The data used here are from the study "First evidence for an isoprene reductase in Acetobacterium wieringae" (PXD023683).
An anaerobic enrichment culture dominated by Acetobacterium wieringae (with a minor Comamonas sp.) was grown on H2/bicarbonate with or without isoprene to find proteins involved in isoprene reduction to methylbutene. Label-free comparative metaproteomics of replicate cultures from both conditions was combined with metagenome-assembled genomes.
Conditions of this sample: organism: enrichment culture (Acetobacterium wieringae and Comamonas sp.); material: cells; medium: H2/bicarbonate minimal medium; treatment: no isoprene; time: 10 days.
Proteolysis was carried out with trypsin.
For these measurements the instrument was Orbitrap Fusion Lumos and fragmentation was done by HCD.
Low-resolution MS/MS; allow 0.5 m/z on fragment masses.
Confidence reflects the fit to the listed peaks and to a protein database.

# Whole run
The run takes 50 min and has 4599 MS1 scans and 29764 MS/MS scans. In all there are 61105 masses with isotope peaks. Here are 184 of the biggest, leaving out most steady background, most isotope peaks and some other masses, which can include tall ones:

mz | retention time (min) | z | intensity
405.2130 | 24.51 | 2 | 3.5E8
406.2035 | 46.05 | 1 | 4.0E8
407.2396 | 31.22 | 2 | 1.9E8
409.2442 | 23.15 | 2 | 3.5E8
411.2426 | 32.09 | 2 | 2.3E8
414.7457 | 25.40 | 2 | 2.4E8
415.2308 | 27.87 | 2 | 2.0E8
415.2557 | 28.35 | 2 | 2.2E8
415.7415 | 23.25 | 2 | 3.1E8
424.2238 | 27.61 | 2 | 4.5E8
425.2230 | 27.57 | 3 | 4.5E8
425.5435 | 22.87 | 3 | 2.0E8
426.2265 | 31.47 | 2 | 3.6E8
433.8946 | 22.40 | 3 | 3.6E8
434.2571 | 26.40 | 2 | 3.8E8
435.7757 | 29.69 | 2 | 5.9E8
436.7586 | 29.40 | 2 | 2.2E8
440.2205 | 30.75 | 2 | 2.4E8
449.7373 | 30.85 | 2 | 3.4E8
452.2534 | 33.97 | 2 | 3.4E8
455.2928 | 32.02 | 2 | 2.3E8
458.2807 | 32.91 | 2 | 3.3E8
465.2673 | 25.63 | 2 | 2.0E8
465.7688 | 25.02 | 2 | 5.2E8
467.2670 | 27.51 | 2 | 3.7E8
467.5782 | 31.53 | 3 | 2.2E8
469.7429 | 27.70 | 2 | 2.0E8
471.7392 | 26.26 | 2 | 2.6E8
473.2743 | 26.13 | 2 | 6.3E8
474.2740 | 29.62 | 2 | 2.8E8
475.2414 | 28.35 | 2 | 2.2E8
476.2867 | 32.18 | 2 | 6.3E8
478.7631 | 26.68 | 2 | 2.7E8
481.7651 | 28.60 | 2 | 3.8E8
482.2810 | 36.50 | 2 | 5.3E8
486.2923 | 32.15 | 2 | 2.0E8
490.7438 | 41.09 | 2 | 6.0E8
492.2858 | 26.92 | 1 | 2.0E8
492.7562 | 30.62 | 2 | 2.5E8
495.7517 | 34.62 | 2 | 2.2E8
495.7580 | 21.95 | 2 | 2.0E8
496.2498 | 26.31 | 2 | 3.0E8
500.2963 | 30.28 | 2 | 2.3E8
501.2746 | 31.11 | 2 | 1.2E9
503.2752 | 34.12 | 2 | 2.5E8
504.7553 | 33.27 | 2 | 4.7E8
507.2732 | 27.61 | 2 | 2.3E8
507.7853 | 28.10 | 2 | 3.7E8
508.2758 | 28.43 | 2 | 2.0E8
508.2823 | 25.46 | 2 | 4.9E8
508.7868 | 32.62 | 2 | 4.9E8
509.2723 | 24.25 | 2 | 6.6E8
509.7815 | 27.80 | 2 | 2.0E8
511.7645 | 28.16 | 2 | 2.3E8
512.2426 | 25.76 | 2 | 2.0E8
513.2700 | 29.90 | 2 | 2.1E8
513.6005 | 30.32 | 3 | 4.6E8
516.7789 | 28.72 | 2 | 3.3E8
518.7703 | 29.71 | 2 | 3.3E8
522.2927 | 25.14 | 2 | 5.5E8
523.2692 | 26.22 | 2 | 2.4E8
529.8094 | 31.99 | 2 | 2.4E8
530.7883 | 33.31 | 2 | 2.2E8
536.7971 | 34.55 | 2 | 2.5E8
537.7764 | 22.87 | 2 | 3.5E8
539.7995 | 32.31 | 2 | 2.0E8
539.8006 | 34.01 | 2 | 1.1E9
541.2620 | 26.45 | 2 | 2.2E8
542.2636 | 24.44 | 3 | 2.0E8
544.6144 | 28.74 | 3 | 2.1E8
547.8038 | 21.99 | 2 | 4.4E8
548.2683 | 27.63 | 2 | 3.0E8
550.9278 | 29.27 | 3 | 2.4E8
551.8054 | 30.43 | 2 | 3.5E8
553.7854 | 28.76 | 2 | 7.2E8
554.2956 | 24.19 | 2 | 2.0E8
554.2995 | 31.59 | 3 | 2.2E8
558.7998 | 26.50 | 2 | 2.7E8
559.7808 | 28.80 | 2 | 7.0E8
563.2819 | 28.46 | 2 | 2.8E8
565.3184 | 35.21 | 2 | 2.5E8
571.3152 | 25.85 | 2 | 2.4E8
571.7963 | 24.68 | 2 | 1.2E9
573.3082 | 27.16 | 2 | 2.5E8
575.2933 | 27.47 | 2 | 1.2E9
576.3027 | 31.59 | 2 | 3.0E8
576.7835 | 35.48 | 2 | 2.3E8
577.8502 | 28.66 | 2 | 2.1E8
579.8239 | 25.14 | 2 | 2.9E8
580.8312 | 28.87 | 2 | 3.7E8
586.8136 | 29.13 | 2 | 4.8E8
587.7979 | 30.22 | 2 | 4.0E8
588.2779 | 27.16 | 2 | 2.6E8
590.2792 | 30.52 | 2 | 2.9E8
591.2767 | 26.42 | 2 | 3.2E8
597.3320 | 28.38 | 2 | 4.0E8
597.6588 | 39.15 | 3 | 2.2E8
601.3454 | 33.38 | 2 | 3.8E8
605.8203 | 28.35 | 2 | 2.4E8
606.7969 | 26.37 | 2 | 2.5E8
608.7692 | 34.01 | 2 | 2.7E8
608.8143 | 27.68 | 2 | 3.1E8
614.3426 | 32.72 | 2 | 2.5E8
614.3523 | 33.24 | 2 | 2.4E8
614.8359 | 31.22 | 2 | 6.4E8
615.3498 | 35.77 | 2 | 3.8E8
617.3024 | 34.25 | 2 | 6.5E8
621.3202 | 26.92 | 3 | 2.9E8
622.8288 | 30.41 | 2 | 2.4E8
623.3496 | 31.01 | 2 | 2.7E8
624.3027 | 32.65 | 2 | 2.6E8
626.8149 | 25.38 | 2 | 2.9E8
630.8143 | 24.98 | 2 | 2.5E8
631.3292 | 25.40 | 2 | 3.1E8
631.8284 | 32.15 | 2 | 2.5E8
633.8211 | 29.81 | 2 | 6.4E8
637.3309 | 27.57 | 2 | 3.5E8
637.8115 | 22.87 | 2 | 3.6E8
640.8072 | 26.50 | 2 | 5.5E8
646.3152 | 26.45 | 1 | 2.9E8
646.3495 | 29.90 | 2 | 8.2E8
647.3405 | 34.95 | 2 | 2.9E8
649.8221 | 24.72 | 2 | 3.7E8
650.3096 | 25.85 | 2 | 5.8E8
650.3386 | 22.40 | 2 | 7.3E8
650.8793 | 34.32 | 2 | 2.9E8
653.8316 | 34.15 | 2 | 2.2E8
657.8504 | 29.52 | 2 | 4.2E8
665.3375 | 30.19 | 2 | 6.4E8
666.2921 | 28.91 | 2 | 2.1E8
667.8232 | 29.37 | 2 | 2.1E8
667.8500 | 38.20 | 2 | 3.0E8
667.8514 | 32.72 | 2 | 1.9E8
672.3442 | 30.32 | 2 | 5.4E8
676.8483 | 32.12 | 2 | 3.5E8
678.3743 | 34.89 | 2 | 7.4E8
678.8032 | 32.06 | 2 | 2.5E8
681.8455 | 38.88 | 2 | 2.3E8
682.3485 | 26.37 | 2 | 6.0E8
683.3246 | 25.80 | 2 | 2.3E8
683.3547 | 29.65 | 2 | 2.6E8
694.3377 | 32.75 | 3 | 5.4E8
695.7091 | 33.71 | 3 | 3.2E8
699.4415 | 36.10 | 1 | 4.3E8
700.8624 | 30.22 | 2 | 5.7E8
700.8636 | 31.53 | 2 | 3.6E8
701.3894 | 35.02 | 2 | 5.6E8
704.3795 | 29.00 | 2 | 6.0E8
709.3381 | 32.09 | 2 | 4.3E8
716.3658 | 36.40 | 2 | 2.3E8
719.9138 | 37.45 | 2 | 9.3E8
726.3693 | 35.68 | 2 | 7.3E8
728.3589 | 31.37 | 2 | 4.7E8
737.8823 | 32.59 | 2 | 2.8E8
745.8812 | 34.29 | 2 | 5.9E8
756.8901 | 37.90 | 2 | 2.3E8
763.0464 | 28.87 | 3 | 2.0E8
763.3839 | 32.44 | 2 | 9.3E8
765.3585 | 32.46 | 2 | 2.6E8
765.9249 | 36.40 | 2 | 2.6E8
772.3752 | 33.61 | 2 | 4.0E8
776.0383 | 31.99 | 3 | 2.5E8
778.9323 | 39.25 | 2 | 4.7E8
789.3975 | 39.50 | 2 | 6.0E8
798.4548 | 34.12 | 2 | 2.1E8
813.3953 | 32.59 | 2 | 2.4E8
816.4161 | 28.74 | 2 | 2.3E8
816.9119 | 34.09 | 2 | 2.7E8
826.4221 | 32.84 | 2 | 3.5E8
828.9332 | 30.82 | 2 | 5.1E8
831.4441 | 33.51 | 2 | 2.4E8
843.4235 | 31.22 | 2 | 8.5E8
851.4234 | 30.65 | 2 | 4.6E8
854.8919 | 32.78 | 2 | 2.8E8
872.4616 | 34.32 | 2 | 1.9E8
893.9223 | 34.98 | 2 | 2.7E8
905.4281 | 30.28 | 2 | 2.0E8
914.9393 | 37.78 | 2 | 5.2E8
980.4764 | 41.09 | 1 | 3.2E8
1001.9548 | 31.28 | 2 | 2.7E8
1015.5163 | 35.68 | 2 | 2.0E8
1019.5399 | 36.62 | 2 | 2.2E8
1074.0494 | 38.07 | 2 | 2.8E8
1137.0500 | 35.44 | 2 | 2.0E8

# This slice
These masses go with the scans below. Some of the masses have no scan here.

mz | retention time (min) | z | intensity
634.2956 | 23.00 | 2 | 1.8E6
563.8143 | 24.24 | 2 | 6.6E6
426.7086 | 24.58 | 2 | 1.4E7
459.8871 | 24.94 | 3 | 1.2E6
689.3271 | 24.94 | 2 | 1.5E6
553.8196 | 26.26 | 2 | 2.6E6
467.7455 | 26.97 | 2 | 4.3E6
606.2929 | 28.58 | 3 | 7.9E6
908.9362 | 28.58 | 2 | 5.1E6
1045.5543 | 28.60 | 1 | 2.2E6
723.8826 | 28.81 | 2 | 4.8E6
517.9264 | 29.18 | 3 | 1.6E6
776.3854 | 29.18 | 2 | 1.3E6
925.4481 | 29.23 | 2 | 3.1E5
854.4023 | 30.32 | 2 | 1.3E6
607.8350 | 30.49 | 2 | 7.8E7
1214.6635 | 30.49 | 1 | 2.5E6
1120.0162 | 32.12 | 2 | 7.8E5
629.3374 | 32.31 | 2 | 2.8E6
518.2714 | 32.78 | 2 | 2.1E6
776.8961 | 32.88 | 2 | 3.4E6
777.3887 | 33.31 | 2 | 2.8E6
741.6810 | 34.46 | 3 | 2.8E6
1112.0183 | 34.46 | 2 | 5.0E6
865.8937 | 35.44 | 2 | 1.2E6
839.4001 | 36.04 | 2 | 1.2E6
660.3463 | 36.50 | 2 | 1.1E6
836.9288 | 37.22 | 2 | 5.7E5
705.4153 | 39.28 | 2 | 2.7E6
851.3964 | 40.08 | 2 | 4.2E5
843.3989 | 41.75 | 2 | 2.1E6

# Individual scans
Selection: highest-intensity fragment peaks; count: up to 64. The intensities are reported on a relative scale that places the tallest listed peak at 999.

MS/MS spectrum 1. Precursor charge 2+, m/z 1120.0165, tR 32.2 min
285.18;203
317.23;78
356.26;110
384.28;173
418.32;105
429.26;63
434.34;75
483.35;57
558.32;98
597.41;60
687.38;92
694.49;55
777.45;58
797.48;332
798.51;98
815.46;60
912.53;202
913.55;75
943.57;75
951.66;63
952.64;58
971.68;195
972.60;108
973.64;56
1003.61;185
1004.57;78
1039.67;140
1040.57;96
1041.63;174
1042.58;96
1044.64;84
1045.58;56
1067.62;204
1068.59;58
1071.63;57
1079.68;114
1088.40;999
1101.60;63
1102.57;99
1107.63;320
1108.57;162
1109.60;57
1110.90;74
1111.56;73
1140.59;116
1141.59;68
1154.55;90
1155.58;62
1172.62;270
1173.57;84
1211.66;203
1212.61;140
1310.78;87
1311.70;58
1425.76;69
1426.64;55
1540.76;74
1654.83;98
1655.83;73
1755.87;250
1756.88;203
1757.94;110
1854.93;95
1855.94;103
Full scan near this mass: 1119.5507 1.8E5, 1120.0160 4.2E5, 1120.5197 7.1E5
Ion assignments:
317.23	y3
418.32	y4
429.26	b4
558.32	b5
687.38	b6
694.49	y6
797.48	b7-H2O
815.46	b7
943.57	b8
1044.64	b9
1045.58	b9 13C
1067.62	y9
1068.59	y9 13C
1071.63	y18++
1154.55	b10-H2O
1172.62	b10
1173.57	b10 13C
Match: PPSFEEQQTQPEM[Oxidation]FETGIK
Certainty: near certain

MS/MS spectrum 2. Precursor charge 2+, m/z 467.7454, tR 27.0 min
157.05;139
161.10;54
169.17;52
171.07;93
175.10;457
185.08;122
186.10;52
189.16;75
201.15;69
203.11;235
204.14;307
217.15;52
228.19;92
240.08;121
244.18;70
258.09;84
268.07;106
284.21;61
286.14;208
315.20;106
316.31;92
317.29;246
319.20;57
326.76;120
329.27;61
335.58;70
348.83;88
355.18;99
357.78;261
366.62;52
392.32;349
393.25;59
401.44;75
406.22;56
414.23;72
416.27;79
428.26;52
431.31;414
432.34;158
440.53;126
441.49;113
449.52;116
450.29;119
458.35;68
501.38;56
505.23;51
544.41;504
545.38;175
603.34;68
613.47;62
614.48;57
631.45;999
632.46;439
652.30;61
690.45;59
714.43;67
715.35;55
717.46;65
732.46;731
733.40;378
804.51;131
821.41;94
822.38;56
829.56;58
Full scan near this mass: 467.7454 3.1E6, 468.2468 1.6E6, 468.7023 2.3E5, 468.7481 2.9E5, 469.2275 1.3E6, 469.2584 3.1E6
Ion assignments:
175.10	a2
185.08	b2-H2O
203.11	b2
204.14	y2
286.14	b3-H2O
317.29	y3
414.23	y4-NH3
431.31	y4
432.34	y4 13C
544.41	y5
545.38	y5 13C
613.47	y6-H2O
631.45	y6
632.46	y6 13C
732.46	y7
733.40	y7 13C
Match: DSTSLNLGK
Certainty: near certain

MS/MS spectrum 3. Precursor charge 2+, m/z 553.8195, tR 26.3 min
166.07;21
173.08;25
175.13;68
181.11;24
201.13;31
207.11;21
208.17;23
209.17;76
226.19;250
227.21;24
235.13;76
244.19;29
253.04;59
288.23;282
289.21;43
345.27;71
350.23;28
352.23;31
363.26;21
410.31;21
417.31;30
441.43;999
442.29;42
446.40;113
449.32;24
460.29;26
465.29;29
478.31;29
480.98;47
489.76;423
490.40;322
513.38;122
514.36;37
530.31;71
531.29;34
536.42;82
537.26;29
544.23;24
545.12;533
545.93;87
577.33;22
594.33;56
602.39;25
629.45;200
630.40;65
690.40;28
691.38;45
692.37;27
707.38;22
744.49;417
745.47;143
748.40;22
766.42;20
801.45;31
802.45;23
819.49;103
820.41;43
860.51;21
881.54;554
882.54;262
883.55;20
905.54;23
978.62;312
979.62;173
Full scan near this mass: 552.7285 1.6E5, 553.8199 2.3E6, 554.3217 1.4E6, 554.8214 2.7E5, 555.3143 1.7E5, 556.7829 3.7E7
Ion assignments:
175.13	y1
208.17	b2-H2O
209.17	b2-NH3
226.19	b2
288.23	y2
345.27	b3-H2O
363.26	b3
417.31	y3
441.43	y7++
460.29	b4-H2O
478.31	b4
489.76	y8++
513.38	y4-NH3
514.36	y4-NH3 13C
530.31	y4
531.29	y4 13C
545.12	p-H2O++
577.33	b5
629.45	y5
630.40	y5 13C
690.40	b6
744.49	y6
745.47	y6 13C
801.45	b7-H2O
819.49	b7
820.41	b7 13C
881.54	y7
882.54	y7 13C
978.62	y8
979.62	y8 13C
Match: KPHDVLEIR
Certainty: near certain

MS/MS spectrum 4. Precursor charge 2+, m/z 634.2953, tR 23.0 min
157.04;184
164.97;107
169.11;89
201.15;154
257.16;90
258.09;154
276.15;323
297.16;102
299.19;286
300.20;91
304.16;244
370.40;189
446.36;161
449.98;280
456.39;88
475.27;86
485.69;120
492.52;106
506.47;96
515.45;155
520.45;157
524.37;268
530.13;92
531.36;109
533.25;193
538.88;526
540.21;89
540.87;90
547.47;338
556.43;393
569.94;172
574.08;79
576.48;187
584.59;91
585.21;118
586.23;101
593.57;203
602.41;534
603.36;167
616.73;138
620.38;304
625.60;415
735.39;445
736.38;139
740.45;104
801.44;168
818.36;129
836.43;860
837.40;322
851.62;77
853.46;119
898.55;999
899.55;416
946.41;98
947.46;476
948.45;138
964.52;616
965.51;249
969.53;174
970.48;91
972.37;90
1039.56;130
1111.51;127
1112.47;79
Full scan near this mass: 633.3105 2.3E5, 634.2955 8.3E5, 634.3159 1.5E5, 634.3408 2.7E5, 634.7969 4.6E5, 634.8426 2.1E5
Ion assignments:
157.04	b2
276.15	y2 or a3
304.16	b3
446.36	y4
533.25	b5 or y5
556.43	y10++
620.38	y6
625.60	p-H2O++
735.39	y7
736.38	y7 13C
836.43	y8
837.40	y8 13C
947.46	y9-NH3
948.45	y9-NH3 13C
964.52	y9
965.51	y9 13C
1111.51	y10
1112.47	y10 13C
Match: GVM[Oxidation]QTDSSGLEK
Certainty: near certain

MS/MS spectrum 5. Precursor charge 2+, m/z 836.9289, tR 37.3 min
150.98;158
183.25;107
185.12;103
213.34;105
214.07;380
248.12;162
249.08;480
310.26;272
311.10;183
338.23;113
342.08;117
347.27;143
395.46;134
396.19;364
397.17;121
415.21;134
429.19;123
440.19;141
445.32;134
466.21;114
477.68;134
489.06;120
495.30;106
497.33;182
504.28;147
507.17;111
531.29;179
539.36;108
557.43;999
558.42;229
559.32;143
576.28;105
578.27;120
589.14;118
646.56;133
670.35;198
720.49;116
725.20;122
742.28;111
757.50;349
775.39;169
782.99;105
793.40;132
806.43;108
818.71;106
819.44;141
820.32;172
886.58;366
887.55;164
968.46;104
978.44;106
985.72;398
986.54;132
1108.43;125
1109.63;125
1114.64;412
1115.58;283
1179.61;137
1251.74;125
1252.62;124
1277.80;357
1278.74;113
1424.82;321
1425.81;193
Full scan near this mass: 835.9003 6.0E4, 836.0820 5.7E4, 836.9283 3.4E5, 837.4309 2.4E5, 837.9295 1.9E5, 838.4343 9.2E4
Ion assignments:
248.12	y2
249.08	b2
347.27	y3
396.19	b3
397.17	b3 13C
531.29	a4
539.36	y5-H2O
557.43	y5
558.42	y5 13C
670.35	b5-H2O or y6
757.50	y7
886.58	y8
887.55	y8 13C
985.72	y9
986.54	y9 13C
1114.64	y10
1115.58	y10 13C
1277.80	y11
1278.74	y11 13C
1424.82	y12
Match: TM[Oxidation]FYEVESLPIVTK
Certainty: near certain

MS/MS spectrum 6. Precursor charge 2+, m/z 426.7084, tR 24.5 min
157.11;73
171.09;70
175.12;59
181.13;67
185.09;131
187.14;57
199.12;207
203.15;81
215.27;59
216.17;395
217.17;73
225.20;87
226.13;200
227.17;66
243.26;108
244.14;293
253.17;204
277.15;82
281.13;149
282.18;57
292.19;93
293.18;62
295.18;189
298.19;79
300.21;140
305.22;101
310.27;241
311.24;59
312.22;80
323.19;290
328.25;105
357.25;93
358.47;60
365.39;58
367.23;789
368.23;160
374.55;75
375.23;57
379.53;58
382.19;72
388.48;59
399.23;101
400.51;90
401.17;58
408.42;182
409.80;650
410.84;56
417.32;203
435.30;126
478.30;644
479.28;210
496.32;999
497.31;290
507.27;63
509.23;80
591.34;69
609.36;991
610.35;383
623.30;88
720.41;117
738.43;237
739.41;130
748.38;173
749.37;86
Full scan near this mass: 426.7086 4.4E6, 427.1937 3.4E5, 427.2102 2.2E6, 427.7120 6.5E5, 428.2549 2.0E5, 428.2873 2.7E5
Ion assignments:
216.17	a2
226.13	b2-H2O
244.14	b2
292.19	y2-H2O
305.22	y5++
310.27	y2
357.25	b3
367.23	y3
368.23	y3 13C
496.32	y4
497.31	y4 13C
591.34	y5-H2O
609.36	y5
610.35	y5 13C
720.41	y6-H2O
738.43	y6
739.41	y6 13C
Match: NELEGYK
Certainty: likely

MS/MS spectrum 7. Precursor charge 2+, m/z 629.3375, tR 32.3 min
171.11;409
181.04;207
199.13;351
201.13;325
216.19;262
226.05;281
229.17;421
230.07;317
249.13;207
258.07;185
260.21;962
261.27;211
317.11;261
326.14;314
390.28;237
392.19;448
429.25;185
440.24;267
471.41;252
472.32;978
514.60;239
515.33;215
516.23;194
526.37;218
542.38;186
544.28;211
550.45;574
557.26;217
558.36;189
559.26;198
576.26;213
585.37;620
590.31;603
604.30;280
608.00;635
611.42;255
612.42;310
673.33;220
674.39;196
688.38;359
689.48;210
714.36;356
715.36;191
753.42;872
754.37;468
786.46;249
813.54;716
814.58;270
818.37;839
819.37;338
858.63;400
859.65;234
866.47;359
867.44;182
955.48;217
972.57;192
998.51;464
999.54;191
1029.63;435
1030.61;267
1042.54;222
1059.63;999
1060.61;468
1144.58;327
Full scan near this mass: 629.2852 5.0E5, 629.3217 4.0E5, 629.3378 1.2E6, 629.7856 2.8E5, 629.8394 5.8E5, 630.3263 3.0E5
Ion assignments:
260.21	y2
317.11	b3
471.41	y8++
472.32	y4
526.37	b5-H2O
544.28	b5
550.45	y10++
585.37	y5
673.33	b6
714.36	y6
715.36	y6 13C
786.46	b7
813.54	y7
814.58	y7 13C
998.51	b9
999.54	b9 13C
Match: [Carbamyl]-DASKVEIPDIK
Certainty: likely

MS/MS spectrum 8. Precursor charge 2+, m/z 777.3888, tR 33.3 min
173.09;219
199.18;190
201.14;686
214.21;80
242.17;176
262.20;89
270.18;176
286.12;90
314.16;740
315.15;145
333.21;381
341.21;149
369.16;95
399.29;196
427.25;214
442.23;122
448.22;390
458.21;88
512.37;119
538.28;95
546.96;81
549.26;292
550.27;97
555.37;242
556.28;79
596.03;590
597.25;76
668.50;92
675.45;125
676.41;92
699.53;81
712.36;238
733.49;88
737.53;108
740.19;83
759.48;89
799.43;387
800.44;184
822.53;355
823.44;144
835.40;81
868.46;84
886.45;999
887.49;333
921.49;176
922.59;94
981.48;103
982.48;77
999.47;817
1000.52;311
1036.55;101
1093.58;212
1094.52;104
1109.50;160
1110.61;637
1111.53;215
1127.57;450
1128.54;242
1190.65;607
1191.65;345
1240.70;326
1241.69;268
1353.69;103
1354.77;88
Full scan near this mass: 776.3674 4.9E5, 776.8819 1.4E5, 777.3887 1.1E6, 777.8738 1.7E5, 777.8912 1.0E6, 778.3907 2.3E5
Ion assignments:
173.09	a2
201.14	b2
286.12	a3
314.16	b3
333.21	y3
399.29	a4
427.25	b4
448.22	y4
538.28	b5-NH3
549.26	y5
550.27	y5 13C
555.37	b5
556.28	b5 13C
668.50	b6
712.36	y6
737.53	b7-H2O
799.43	y7
800.44	y7 13C
886.45	y8
887.49	y8 13C
981.48	y9-H2O
999.47	y9
1000.52	y9 13C
1127.57	y10
1128.54	y10 13C
1240.70	y11
1241.69	y11 13C
1353.69	y12
1354.77	y12 13C
Match: AEIIQLSSYTN[Deamidated]GEK
Certainty: near certain

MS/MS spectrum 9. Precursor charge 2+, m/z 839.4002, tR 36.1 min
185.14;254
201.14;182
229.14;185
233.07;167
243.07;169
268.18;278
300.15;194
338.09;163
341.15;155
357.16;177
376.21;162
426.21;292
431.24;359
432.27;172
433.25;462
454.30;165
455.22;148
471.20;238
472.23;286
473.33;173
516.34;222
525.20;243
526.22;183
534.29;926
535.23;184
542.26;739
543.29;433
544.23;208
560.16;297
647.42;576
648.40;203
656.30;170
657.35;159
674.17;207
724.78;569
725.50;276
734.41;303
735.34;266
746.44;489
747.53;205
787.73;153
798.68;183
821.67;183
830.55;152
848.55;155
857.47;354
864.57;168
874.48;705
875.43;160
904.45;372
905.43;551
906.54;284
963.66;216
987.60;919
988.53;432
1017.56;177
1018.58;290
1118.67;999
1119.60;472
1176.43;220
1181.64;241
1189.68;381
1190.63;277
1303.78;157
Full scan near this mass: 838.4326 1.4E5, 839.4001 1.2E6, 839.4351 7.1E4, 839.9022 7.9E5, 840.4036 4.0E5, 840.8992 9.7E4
Ion assignments:
233.07	a2
243.07	b2-H2O
357.16	b3-H2O
376.21	y3
433.25	y4
471.20	b4-H2O
472.23	b4-NH3
534.29	y5
535.23	y5 13C
542.26	b5-H2O
560.16	b5
647.42	y6
648.40	y6 13C
674.17	b6-NH3
746.44	y7
747.53	y7 13C
830.55	p-H2O++
857.47	y8-NH3
874.48	y8
875.43	y8 13C
987.60	y9
988.53	y9 13C
1118.67	y10
1119.60	y10 13C
1189.68	y11
1190.63	y11 13C
1303.78	y12
Match: EMNNAMIQVITGNDK
Certainty: near certain

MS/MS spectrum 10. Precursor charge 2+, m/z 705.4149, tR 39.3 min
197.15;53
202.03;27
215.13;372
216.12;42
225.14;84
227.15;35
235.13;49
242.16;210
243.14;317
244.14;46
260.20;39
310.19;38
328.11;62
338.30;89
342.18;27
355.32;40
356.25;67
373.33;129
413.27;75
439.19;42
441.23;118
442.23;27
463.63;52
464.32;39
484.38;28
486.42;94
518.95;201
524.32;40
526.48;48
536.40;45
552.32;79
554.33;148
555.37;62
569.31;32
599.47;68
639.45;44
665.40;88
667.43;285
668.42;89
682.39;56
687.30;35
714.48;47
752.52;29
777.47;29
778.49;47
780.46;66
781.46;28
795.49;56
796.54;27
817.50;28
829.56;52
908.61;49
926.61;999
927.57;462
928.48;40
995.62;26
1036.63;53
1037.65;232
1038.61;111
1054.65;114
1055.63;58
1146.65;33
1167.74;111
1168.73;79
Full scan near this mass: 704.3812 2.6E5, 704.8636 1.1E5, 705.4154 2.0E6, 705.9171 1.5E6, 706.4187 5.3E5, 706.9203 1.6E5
Ion assignments:
215.13	a2
225.14	b2-H2O
242.16	y2-H2O
243.14	b2
260.20	y2
338.30	b3-H2O
355.32	y3-H2O
373.33	y3
484.38	b4
486.42	y4
518.95	y9-H2O++
599.47	y5
714.48	y6
829.56	y7
908.61	y8-H2O
926.61	y8
927.57	y8 13C
1036.63	y9-H2O
1037.65	b9 or y9-NH3
1054.65	y9
1055.63	y9 13C
1167.74	y10
1168.73	y10 13C
Match: EIIQPDDIILIK
Certainty: near certain

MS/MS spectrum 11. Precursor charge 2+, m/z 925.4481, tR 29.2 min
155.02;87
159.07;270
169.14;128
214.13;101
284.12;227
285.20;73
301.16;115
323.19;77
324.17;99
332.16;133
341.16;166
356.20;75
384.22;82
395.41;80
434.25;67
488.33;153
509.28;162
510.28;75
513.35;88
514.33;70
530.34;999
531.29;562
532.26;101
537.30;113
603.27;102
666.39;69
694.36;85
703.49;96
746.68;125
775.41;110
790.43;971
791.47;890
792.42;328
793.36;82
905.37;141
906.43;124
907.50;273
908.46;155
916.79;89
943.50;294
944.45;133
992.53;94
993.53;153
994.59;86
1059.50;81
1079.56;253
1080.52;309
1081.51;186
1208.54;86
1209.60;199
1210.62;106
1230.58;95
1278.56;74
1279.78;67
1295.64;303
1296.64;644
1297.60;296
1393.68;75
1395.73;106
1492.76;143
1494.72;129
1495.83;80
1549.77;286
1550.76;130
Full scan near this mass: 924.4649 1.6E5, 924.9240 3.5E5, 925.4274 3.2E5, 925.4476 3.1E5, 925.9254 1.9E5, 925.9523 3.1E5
Ion assignments:
356.20	b4
488.33	y4
603.27	y5 or b6-NH3
775.41	b8-NH3
907.50	b9
908.46	b9 13C
916.79	p-H2O++
943.50	y8
944.45	y8 13C
1230.58	y11
1393.68	y12
1494.72	y13
1495.83	y13 13C
Match: KAGVTYGDDPQDDISIR
Certainty: very likely

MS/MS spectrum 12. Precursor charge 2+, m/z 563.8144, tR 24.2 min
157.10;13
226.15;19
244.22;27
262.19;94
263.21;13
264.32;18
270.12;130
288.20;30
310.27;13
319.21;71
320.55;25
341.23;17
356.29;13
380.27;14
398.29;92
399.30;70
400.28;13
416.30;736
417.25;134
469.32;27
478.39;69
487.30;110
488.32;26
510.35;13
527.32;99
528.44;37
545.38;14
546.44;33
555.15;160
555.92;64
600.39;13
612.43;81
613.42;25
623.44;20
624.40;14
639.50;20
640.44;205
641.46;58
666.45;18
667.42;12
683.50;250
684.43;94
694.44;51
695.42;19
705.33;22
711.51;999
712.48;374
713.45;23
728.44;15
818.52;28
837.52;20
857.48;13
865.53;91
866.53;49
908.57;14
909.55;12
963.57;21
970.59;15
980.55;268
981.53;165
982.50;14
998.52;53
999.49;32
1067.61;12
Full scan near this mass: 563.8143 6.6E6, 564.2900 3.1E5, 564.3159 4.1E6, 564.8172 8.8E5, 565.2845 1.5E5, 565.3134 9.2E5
Ion assignments:
262.19	y2
270.12	b2
319.21	y3
398.29	y4-H2O
416.30	y4
417.25	y4 13C
469.32	y5-H2O
487.30	y5
488.32	y5 13C
527.32	b4
528.44	b4 13C
555.15	p-H2O++
612.43	a5
640.44	b5
641.46	b5 13C
683.50	a6
694.44	b6-NH3
695.42	b6-NH3 13C
711.51	b6
712.48	b6 13C
865.53	b8
866.53	b8 13C
963.57	b9-NH3
980.55	b9
981.53	b9 13C
Match: RIEQLAPGDK
Certainty: near certain

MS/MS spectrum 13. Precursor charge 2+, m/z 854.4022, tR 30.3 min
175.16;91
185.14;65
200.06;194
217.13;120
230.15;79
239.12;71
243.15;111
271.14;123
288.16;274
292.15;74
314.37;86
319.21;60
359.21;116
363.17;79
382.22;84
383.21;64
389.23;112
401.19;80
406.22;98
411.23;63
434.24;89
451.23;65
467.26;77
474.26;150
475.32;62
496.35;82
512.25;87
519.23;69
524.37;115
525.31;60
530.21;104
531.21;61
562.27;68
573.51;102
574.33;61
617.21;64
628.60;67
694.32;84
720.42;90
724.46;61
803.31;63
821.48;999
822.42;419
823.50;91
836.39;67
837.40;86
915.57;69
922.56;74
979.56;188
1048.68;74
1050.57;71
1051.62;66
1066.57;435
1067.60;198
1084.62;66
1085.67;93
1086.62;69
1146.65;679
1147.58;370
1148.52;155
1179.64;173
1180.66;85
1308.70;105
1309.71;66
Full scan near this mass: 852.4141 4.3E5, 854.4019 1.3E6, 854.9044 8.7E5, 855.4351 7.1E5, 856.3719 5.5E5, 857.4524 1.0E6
Ion assignments:
175.16	y1
200.06	b3
243.15	a4
271.14	b4
359.21	y3-H2O
406.22	a5
434.24	b5
474.26	y4
475.32	y4 13C
562.27	b6
724.46	y6
803.31	y7-H2O
821.48	y7
822.42	y7 13C
1146.65	y10
1147.58	y10 13C
Match: AGAAYQPLDPSYPSDR
Certainty: near certain

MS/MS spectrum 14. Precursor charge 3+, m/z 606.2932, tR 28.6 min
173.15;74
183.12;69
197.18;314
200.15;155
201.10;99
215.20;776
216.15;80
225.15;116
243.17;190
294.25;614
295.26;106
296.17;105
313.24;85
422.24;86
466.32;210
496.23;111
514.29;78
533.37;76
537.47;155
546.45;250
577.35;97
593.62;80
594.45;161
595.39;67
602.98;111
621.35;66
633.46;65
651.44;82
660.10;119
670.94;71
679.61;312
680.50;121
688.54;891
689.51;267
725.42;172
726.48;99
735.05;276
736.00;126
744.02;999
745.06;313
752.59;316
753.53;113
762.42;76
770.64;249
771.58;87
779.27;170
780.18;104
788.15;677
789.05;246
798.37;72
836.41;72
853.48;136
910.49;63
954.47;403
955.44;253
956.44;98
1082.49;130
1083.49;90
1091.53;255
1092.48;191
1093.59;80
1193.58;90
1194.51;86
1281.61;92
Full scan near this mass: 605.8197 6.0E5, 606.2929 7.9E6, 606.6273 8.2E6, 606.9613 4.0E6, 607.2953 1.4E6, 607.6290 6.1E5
Ion assignments:
215.20	a2
225.15	b2-H2O
243.17	b2
294.25	y2
466.32	y4
537.47	y9-H2O++
546.45	y9++
577.35	y5-NH3
594.45	y5 or y10-NH3++
602.98	y10++
660.10	y11++
679.61	y12-H2O++
688.54	y12++
725.42	y6
752.59	y13++
762.42	b14++
788.15	y14++
853.48	y7
954.47	y8
955.44	y8 13C
1091.53	y9
1092.48	y9 13C
Match: ELAQGNLHTQMQGDFK
Certainty: near certain

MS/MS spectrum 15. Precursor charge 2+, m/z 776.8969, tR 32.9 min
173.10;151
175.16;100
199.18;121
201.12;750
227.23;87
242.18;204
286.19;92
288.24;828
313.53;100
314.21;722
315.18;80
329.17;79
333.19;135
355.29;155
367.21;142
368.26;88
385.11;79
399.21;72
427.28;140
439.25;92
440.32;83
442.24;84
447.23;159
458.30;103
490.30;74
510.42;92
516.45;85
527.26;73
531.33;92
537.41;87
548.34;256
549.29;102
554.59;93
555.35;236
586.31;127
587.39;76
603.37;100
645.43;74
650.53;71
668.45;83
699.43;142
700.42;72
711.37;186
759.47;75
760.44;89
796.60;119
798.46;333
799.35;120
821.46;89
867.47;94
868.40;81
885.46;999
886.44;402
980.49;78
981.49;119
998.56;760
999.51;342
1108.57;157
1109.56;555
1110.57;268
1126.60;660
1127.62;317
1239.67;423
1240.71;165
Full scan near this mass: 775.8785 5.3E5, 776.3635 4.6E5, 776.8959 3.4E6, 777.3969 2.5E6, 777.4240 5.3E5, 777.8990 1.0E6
Relative to scan 8, this peptide measures about 0.98 Da lighter. Recurring here: that scan's b2, b3, b4, b5, b6 and y3.
Ion assignments:
173.10	a2
201.12	b2
286.19	a3
314.21	b3
333.19	y3
399.21	a4
427.28	b4
447.23	y4
527.26	a5
531.33	y5-NH3
537.41	b5-H2O
548.34	y5
549.29	y5 13C
555.35	b5
650.53	b6-H2O
668.45	b6
711.37	y6
798.46	y7
799.35	y7 13C
867.47	y8-H2O
885.46	y8
886.44	y8 13C
980.49	y9-H2O
981.49	y9-NH3
998.56	y9
999.51	y9 13C
1108.57	y10-H2O
1109.56	y10-NH3
1110.57	y10-NH3 13C
1126.60	y10
1127.62	y10 13C
1239.67	y11
1240.71	y11 13C
Match: AEIIQLSSYTNGEK
Certainty: near certain

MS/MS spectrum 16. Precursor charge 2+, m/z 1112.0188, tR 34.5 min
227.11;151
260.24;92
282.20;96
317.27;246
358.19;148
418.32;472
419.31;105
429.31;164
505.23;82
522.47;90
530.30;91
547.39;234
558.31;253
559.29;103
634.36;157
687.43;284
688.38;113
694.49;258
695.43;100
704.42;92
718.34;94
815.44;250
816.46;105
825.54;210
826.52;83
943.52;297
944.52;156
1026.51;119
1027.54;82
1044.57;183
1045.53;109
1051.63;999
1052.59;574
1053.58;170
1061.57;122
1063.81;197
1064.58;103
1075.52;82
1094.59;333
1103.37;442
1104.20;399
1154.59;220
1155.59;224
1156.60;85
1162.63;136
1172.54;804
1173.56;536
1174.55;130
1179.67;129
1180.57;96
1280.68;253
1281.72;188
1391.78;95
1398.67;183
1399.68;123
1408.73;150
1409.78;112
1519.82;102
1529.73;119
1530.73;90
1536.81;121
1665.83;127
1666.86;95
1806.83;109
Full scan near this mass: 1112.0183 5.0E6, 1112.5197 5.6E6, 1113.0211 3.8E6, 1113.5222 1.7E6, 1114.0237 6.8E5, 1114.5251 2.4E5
Relative to scan 1, this peptide measures about 16.00 Da lighter. Recurring here: that scan's b6, b7, b8, b9, b10, y3, y4 and y6. Moved by the same mass, divided by the ion's charge: scan 1's y9 to 1051.63, y18++ to 1063.81.
Ion assignments:
260.24	y2
282.20	b3
317.27	y3
418.32	y4
419.31	y4 13C
429.31	b4
530.30	a5
547.39	y5
558.31	b5
559.29	b5 13C
687.43	b6
688.38	b6 13C
694.49	y6
695.43	y6 13C
815.44	b7
816.46	b7 13C
825.54	y7
826.52	y7 13C
943.52	b8
944.52	b8 13C
1026.51	b9-H2O
1044.57	b9
1045.53	b9 13C
1051.63	y9
1052.59	y9 13C
1063.81	y18++
1103.37	p-H2O++
1154.59	b10-H2O
1155.59	b10-NH3
1156.60	b10-NH3 13C
1162.63	y10-NH3
1172.54	b10
1173.56	b10 13C
1179.67	y10
1180.57	y10 13C
1280.68	y11
1281.72	y11 13C
1391.78	y12-NH3
1398.67	b12
1399.68	b12 13C
1408.73	y12
1409.78	y12 13C
1519.82	y13-NH3
1529.73	b13
1530.73	b13 13C
1536.81	y13
1665.83	y14
1666.86	y14 13C
Match: PPSFEEQQTQPEMFETGIK
Certainty: near certain

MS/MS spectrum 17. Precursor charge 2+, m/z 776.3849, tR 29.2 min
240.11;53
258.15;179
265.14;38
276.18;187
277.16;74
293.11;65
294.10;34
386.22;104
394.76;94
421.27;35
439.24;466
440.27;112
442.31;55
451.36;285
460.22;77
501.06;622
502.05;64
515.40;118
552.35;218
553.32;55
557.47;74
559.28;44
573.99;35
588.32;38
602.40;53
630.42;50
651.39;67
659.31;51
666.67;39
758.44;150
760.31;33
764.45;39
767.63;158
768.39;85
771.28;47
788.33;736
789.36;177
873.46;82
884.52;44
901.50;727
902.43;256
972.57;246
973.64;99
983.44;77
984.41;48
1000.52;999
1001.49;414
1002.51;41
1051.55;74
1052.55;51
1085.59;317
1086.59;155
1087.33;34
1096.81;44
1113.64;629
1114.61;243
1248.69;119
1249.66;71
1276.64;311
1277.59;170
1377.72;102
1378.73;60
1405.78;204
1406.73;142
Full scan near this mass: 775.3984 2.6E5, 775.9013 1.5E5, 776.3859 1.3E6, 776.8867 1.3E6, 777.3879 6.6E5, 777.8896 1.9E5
Ion assignments:
258.15	y2-H2O
276.18	y2
386.22	b3
394.76	b7++
421.27	y3-H2O
439.24	y3
440.27	y3 13C
451.36	b8++
501.06	b9++ or b4
552.35	y4
553.32	y4 13C
588.32	b5
651.39	y5
659.31	b6
760.31	a7
764.45	y6
767.63	p-H2O++
771.28	b7-NH3
788.33	b7
789.36	b7 13C
873.46	a8
884.52	b8-NH3
901.50	b8
902.43	b8 13C
983.44	b9-NH3
984.41	b9-NH3 13C
1000.52	b9
1001.49	b9 13C
1051.55	y9
1052.55	y9 13C
1085.59	a10
1113.64	b10
1114.61	b10 13C
1248.69	a11
1276.64	b11
1277.59	b11 13C
1377.72	y12-H2O or a12
1405.78	b12
1406.73	b12 13C
Match: RNDDSAEIVIYEK
Certainty: near certain

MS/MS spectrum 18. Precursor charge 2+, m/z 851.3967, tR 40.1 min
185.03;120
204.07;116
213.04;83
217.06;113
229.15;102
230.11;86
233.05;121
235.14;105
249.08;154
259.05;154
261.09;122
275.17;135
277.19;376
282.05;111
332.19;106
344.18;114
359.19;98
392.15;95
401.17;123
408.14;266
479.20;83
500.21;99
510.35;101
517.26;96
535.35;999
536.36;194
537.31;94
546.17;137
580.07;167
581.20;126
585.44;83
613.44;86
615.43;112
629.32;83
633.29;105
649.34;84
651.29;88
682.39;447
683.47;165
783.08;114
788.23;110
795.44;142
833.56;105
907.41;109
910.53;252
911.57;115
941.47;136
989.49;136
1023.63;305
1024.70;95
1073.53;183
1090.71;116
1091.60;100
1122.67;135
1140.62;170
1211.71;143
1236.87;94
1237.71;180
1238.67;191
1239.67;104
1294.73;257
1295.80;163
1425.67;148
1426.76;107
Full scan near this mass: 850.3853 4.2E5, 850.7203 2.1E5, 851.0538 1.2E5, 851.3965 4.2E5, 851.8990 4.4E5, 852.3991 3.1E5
Ion assignments:
204.07	y2
249.08	a2
259.05	b2-H2O
275.17	y3
277.19	b2
408.14	b3
517.26	y5-H2O
535.35	y5
536.36	y5 13C
651.29	a6
682.39	y6
683.47	y6 13C
795.44	y7
907.41	b8
910.53	y8
911.57	y8 13C
1023.63	y9
1024.70	y9 13C
1122.67	y10
1237.71	y11
1294.73	y12
1295.80	y12 13C
1425.67	y13
1426.76	y13 13C
Match: M[Oxidation]EMGDVIDIFPYAGK
Certainty: very likely

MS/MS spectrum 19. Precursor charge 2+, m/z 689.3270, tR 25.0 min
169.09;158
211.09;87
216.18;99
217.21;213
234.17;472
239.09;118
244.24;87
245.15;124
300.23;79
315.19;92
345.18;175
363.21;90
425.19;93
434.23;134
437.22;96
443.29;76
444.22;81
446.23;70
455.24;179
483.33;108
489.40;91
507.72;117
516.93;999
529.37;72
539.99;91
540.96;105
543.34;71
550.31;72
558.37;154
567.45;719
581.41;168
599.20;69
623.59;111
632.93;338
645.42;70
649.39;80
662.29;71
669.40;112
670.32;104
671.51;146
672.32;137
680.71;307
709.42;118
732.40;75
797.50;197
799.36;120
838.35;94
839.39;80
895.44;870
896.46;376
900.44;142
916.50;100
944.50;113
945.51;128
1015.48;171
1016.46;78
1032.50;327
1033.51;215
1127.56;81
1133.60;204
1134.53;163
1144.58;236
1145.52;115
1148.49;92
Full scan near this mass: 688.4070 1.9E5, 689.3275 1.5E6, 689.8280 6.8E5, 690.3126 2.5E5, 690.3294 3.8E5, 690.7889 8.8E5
Ion assignments:
216.18	y2-H2O
217.21	a2
234.17	y2
245.15	b2
345.18	y3-H2O
363.21	y3
434.23	y4
455.24	a4
483.33	b4
516.93	y9++
567.45	y10++
581.41	y5
632.93	y11++
669.40	b6
680.71	p-H2O++
709.42	y6
797.50	b7
838.35	y7
895.44	y8
896.46	y8 13C
916.50	a8
944.50	b8
1015.48	b9
1016.46	b9 13C
1032.50	y9
1033.51	y9 13C
1127.56	b10-NH3
1133.60	y10
1134.53	y10 13C
1144.58	b10
1145.52	b10 13C
Match: LMTHGEQFAESK
Certainty: near certain

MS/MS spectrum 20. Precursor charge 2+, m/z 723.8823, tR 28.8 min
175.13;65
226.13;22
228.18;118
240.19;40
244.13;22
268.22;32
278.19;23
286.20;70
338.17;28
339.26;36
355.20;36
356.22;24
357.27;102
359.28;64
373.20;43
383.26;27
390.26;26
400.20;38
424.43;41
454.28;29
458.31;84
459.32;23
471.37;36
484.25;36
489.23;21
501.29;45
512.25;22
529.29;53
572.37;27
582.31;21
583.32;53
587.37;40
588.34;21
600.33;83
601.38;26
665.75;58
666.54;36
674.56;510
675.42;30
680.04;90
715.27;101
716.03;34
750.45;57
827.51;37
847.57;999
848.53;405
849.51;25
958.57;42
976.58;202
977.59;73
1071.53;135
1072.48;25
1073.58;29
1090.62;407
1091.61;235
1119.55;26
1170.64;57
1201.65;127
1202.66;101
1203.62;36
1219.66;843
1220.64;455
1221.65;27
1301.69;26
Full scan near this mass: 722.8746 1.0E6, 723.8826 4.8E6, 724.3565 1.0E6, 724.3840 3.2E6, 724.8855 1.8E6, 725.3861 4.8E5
Ion assignments:
175.13	y1
228.18	b2
339.26	b3-H2O
357.27	b3
359.28	y3
424.43	y7++
454.28	b4-NH3
458.31	y4
459.32	y4 13C
471.37	b4
572.37	a5
582.31	b5-H2O
583.32	b5-NH3
587.37	y5
588.34	y5 13C
600.33	b5
601.38	b5 13C
674.56	y11++
750.45	y6
847.57	y7
848.53	y7 13C
958.57	y8-H2O
976.58	y8
977.59	y8 13C
1071.53	b9-NH3
1072.48	b9-NH3 13C
1073.58	y9-NH3
1090.62	y9
1091.61	y9 13C
1201.65	y10-H2O
1202.66	y10-H2O 13C
1219.66	y10
1220.64	y10 13C
Match: VKENEPYEVALR
Certainty: near certain

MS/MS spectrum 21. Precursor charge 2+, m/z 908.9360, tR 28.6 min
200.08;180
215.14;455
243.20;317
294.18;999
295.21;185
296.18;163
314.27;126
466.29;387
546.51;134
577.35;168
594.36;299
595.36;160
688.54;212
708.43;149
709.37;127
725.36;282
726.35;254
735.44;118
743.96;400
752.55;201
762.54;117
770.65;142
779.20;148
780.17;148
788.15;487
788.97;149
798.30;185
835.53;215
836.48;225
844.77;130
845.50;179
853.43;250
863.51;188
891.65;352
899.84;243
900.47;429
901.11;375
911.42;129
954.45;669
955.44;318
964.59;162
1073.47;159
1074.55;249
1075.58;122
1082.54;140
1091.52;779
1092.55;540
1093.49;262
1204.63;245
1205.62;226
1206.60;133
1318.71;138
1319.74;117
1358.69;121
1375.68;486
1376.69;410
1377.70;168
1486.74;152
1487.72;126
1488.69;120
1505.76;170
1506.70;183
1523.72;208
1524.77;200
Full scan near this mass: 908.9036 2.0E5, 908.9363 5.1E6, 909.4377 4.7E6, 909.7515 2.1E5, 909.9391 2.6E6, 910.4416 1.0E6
Same neutral mass as scan 14, in a different charge state and at about the same time. The peaks in common include scan 14's y6, y7, y8, y9, y9++, y12++, y13++ and y14++.
Ion assignments:
215.14	a2
243.20	b2
294.18	y2
314.27	b3
466.29	y4
546.51	y9++
577.35	y5-NH3
594.36	y5
688.54	y12++
708.43	b7-H2O
725.36	y6
752.55	y13++
762.54	b14++
788.15	y14++
845.50	b8-H2O
853.43	y7
863.51	b8
899.84	p-H2O++
954.45	y8
955.44	y8 13C
964.59	b9
1073.47	y9-H2O
1074.55	b10-H2O or y9-NH3
1091.52	y9
1204.63	y10
1318.71	y11
1319.74	y11 13C
1358.69	y12-NH3
1375.68	y12
1376.69	y12 13C
1486.74	y13-NH3
1487.72	y13-NH3 13C
1505.76	b14-H2O
1506.70	b14-NH3
1523.72	b14
1524.77	b14 13C
Match: ELAQGNLHTQMQGDFK
Certainty: near certain

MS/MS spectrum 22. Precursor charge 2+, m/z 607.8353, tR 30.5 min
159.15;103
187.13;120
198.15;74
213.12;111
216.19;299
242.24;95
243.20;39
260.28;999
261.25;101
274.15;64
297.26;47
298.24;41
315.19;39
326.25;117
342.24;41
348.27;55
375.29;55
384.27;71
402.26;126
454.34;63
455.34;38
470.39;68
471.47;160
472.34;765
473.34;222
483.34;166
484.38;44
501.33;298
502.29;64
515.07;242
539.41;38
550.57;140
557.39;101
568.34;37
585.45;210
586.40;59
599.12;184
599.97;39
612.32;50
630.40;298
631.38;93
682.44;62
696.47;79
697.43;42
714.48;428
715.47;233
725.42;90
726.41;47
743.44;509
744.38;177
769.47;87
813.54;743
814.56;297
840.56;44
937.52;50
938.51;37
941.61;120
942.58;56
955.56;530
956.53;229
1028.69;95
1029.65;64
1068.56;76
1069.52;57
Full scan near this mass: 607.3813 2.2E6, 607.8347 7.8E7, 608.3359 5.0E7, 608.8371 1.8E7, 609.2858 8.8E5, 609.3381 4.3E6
Ion assignments:
159.15	a2
187.13	b2
242.24	y2-H2O
260.28	y2
274.15	b3
375.29	y3
384.27	b4-H2O
402.26	b4
454.34	y4-H2O
471.47	y8++
472.34	y4
473.34	y4 13C
483.34	b5-H2O
501.33	b5
502.29	b5 13C
515.07	y9++
550.57	y10++
568.34	y5-NH3
585.45	y5
586.40	y5 13C
599.12	p-H2O++
612.32	b6-H2O
630.40	b6
631.38	b6 13C
696.47	y6-H2O
714.48	y6
715.47	y6 13C
725.42	b7-H2O
743.44	b7
744.38	b7 13C
813.54	y7
814.56	y7 13C
840.56	b8
937.52	b9-H2O
941.61	y8
942.58	y8 13C
955.56	b9
956.53	b9 13C
1028.69	y9
1029.65	y9 13C
1068.56	b10
1069.52	b10 13C
Match: DASKVEIPDIK
Certainty: near certain

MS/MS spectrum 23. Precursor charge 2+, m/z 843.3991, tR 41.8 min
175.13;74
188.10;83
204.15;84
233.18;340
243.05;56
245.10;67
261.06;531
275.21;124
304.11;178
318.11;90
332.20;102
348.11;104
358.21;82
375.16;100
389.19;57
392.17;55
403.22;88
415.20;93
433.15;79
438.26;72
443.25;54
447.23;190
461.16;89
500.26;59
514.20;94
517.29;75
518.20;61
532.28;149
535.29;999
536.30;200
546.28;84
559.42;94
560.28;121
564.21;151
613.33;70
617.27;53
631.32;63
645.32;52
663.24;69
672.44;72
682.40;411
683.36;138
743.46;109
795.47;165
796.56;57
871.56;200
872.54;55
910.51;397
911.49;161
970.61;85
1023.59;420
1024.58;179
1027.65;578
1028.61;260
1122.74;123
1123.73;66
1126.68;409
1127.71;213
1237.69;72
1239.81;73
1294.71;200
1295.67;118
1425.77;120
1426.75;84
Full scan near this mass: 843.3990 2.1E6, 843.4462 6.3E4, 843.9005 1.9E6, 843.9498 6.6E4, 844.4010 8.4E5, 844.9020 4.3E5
Compared with scan 18, this peptide measures about 16.00 Da lighter. The peaks in common include scan 18's y6, y7, y8, y9, y10, y11, y12 and y13. Moved by the same mass: scan 18's b2 to 261.06, b3 to 392.17.
Ion assignments:
204.15	y2
233.18	a2
243.05	b2-H2O
261.06	b2
275.21	y3
375.16	b3-NH3
392.17	b3
438.26	y4
517.29	y5-H2O
535.29	y5
536.30	y5 13C
546.28	b5-H2O
564.21	b5
645.32	b6-H2O
663.24	b6
682.40	y6
683.36	y6 13C
795.47	y7
796.56	y7 13C
910.51	y8
911.49	y8 13C
1023.59	y9
1024.58	y9 13C
1122.74	y10
1123.73	y10 13C
1237.69	y11
1294.71	y12
1295.67	y12 13C
1425.77	y13
1426.75	y13 13C
Match: MEMGDVIDIFPYAGK
Certainty: near certain

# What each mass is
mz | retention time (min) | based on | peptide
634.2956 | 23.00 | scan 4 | GVM[Oxidation]QTDSSGLEK
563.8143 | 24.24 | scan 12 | RIEQLAPGDK
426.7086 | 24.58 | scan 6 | NELEGYK (uncertain)
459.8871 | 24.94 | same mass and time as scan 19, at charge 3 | LMTHGEQFAESK
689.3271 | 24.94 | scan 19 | LMTHGEQFAESK
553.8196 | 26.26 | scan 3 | KPHDVLEIR
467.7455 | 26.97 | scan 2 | DSTSLNLGK
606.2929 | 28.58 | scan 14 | ELAQGNLHTQMQGDFK
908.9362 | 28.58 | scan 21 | ELAQGNLHTQMQGDFK
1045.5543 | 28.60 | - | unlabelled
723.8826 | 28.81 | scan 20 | VKENEPYEVALR
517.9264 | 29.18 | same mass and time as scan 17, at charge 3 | RNDDSAEIVIYEK
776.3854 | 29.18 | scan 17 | RNDDSAEIVIYEK
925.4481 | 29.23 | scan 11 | KAGVTYGDDPQDDISIR
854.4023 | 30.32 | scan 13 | AGAAYQPLDPSYPSDR
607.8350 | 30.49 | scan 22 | DASKVEIPDIK
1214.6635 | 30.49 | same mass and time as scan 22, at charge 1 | DASKVEIPDIK
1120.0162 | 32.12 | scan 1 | PPSFEEQQTQPEM[Oxidation]FETGIK
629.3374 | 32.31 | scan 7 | [Carbamyl]-DASKVEIPDIK (uncertain)
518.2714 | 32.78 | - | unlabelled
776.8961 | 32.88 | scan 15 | AEIIQLSSYTNGEK
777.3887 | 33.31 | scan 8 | AEIIQLSSYTN[Deamidated]GEK
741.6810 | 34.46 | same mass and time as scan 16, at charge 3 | PPSFEEQQTQPEMFETGIK
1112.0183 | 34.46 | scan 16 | PPSFEEQQTQPEMFETGIK
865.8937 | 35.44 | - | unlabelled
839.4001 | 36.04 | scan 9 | EMNNAMIQVITGNDK
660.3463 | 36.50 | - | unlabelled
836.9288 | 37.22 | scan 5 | TM[Oxidation]FYEVESLPIVTK
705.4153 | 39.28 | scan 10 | EIIQPDDIILIK
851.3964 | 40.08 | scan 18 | M[Oxidation]EMGDVIDIFPYAGK
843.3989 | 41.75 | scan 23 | MEMGDVIDIFPYAGK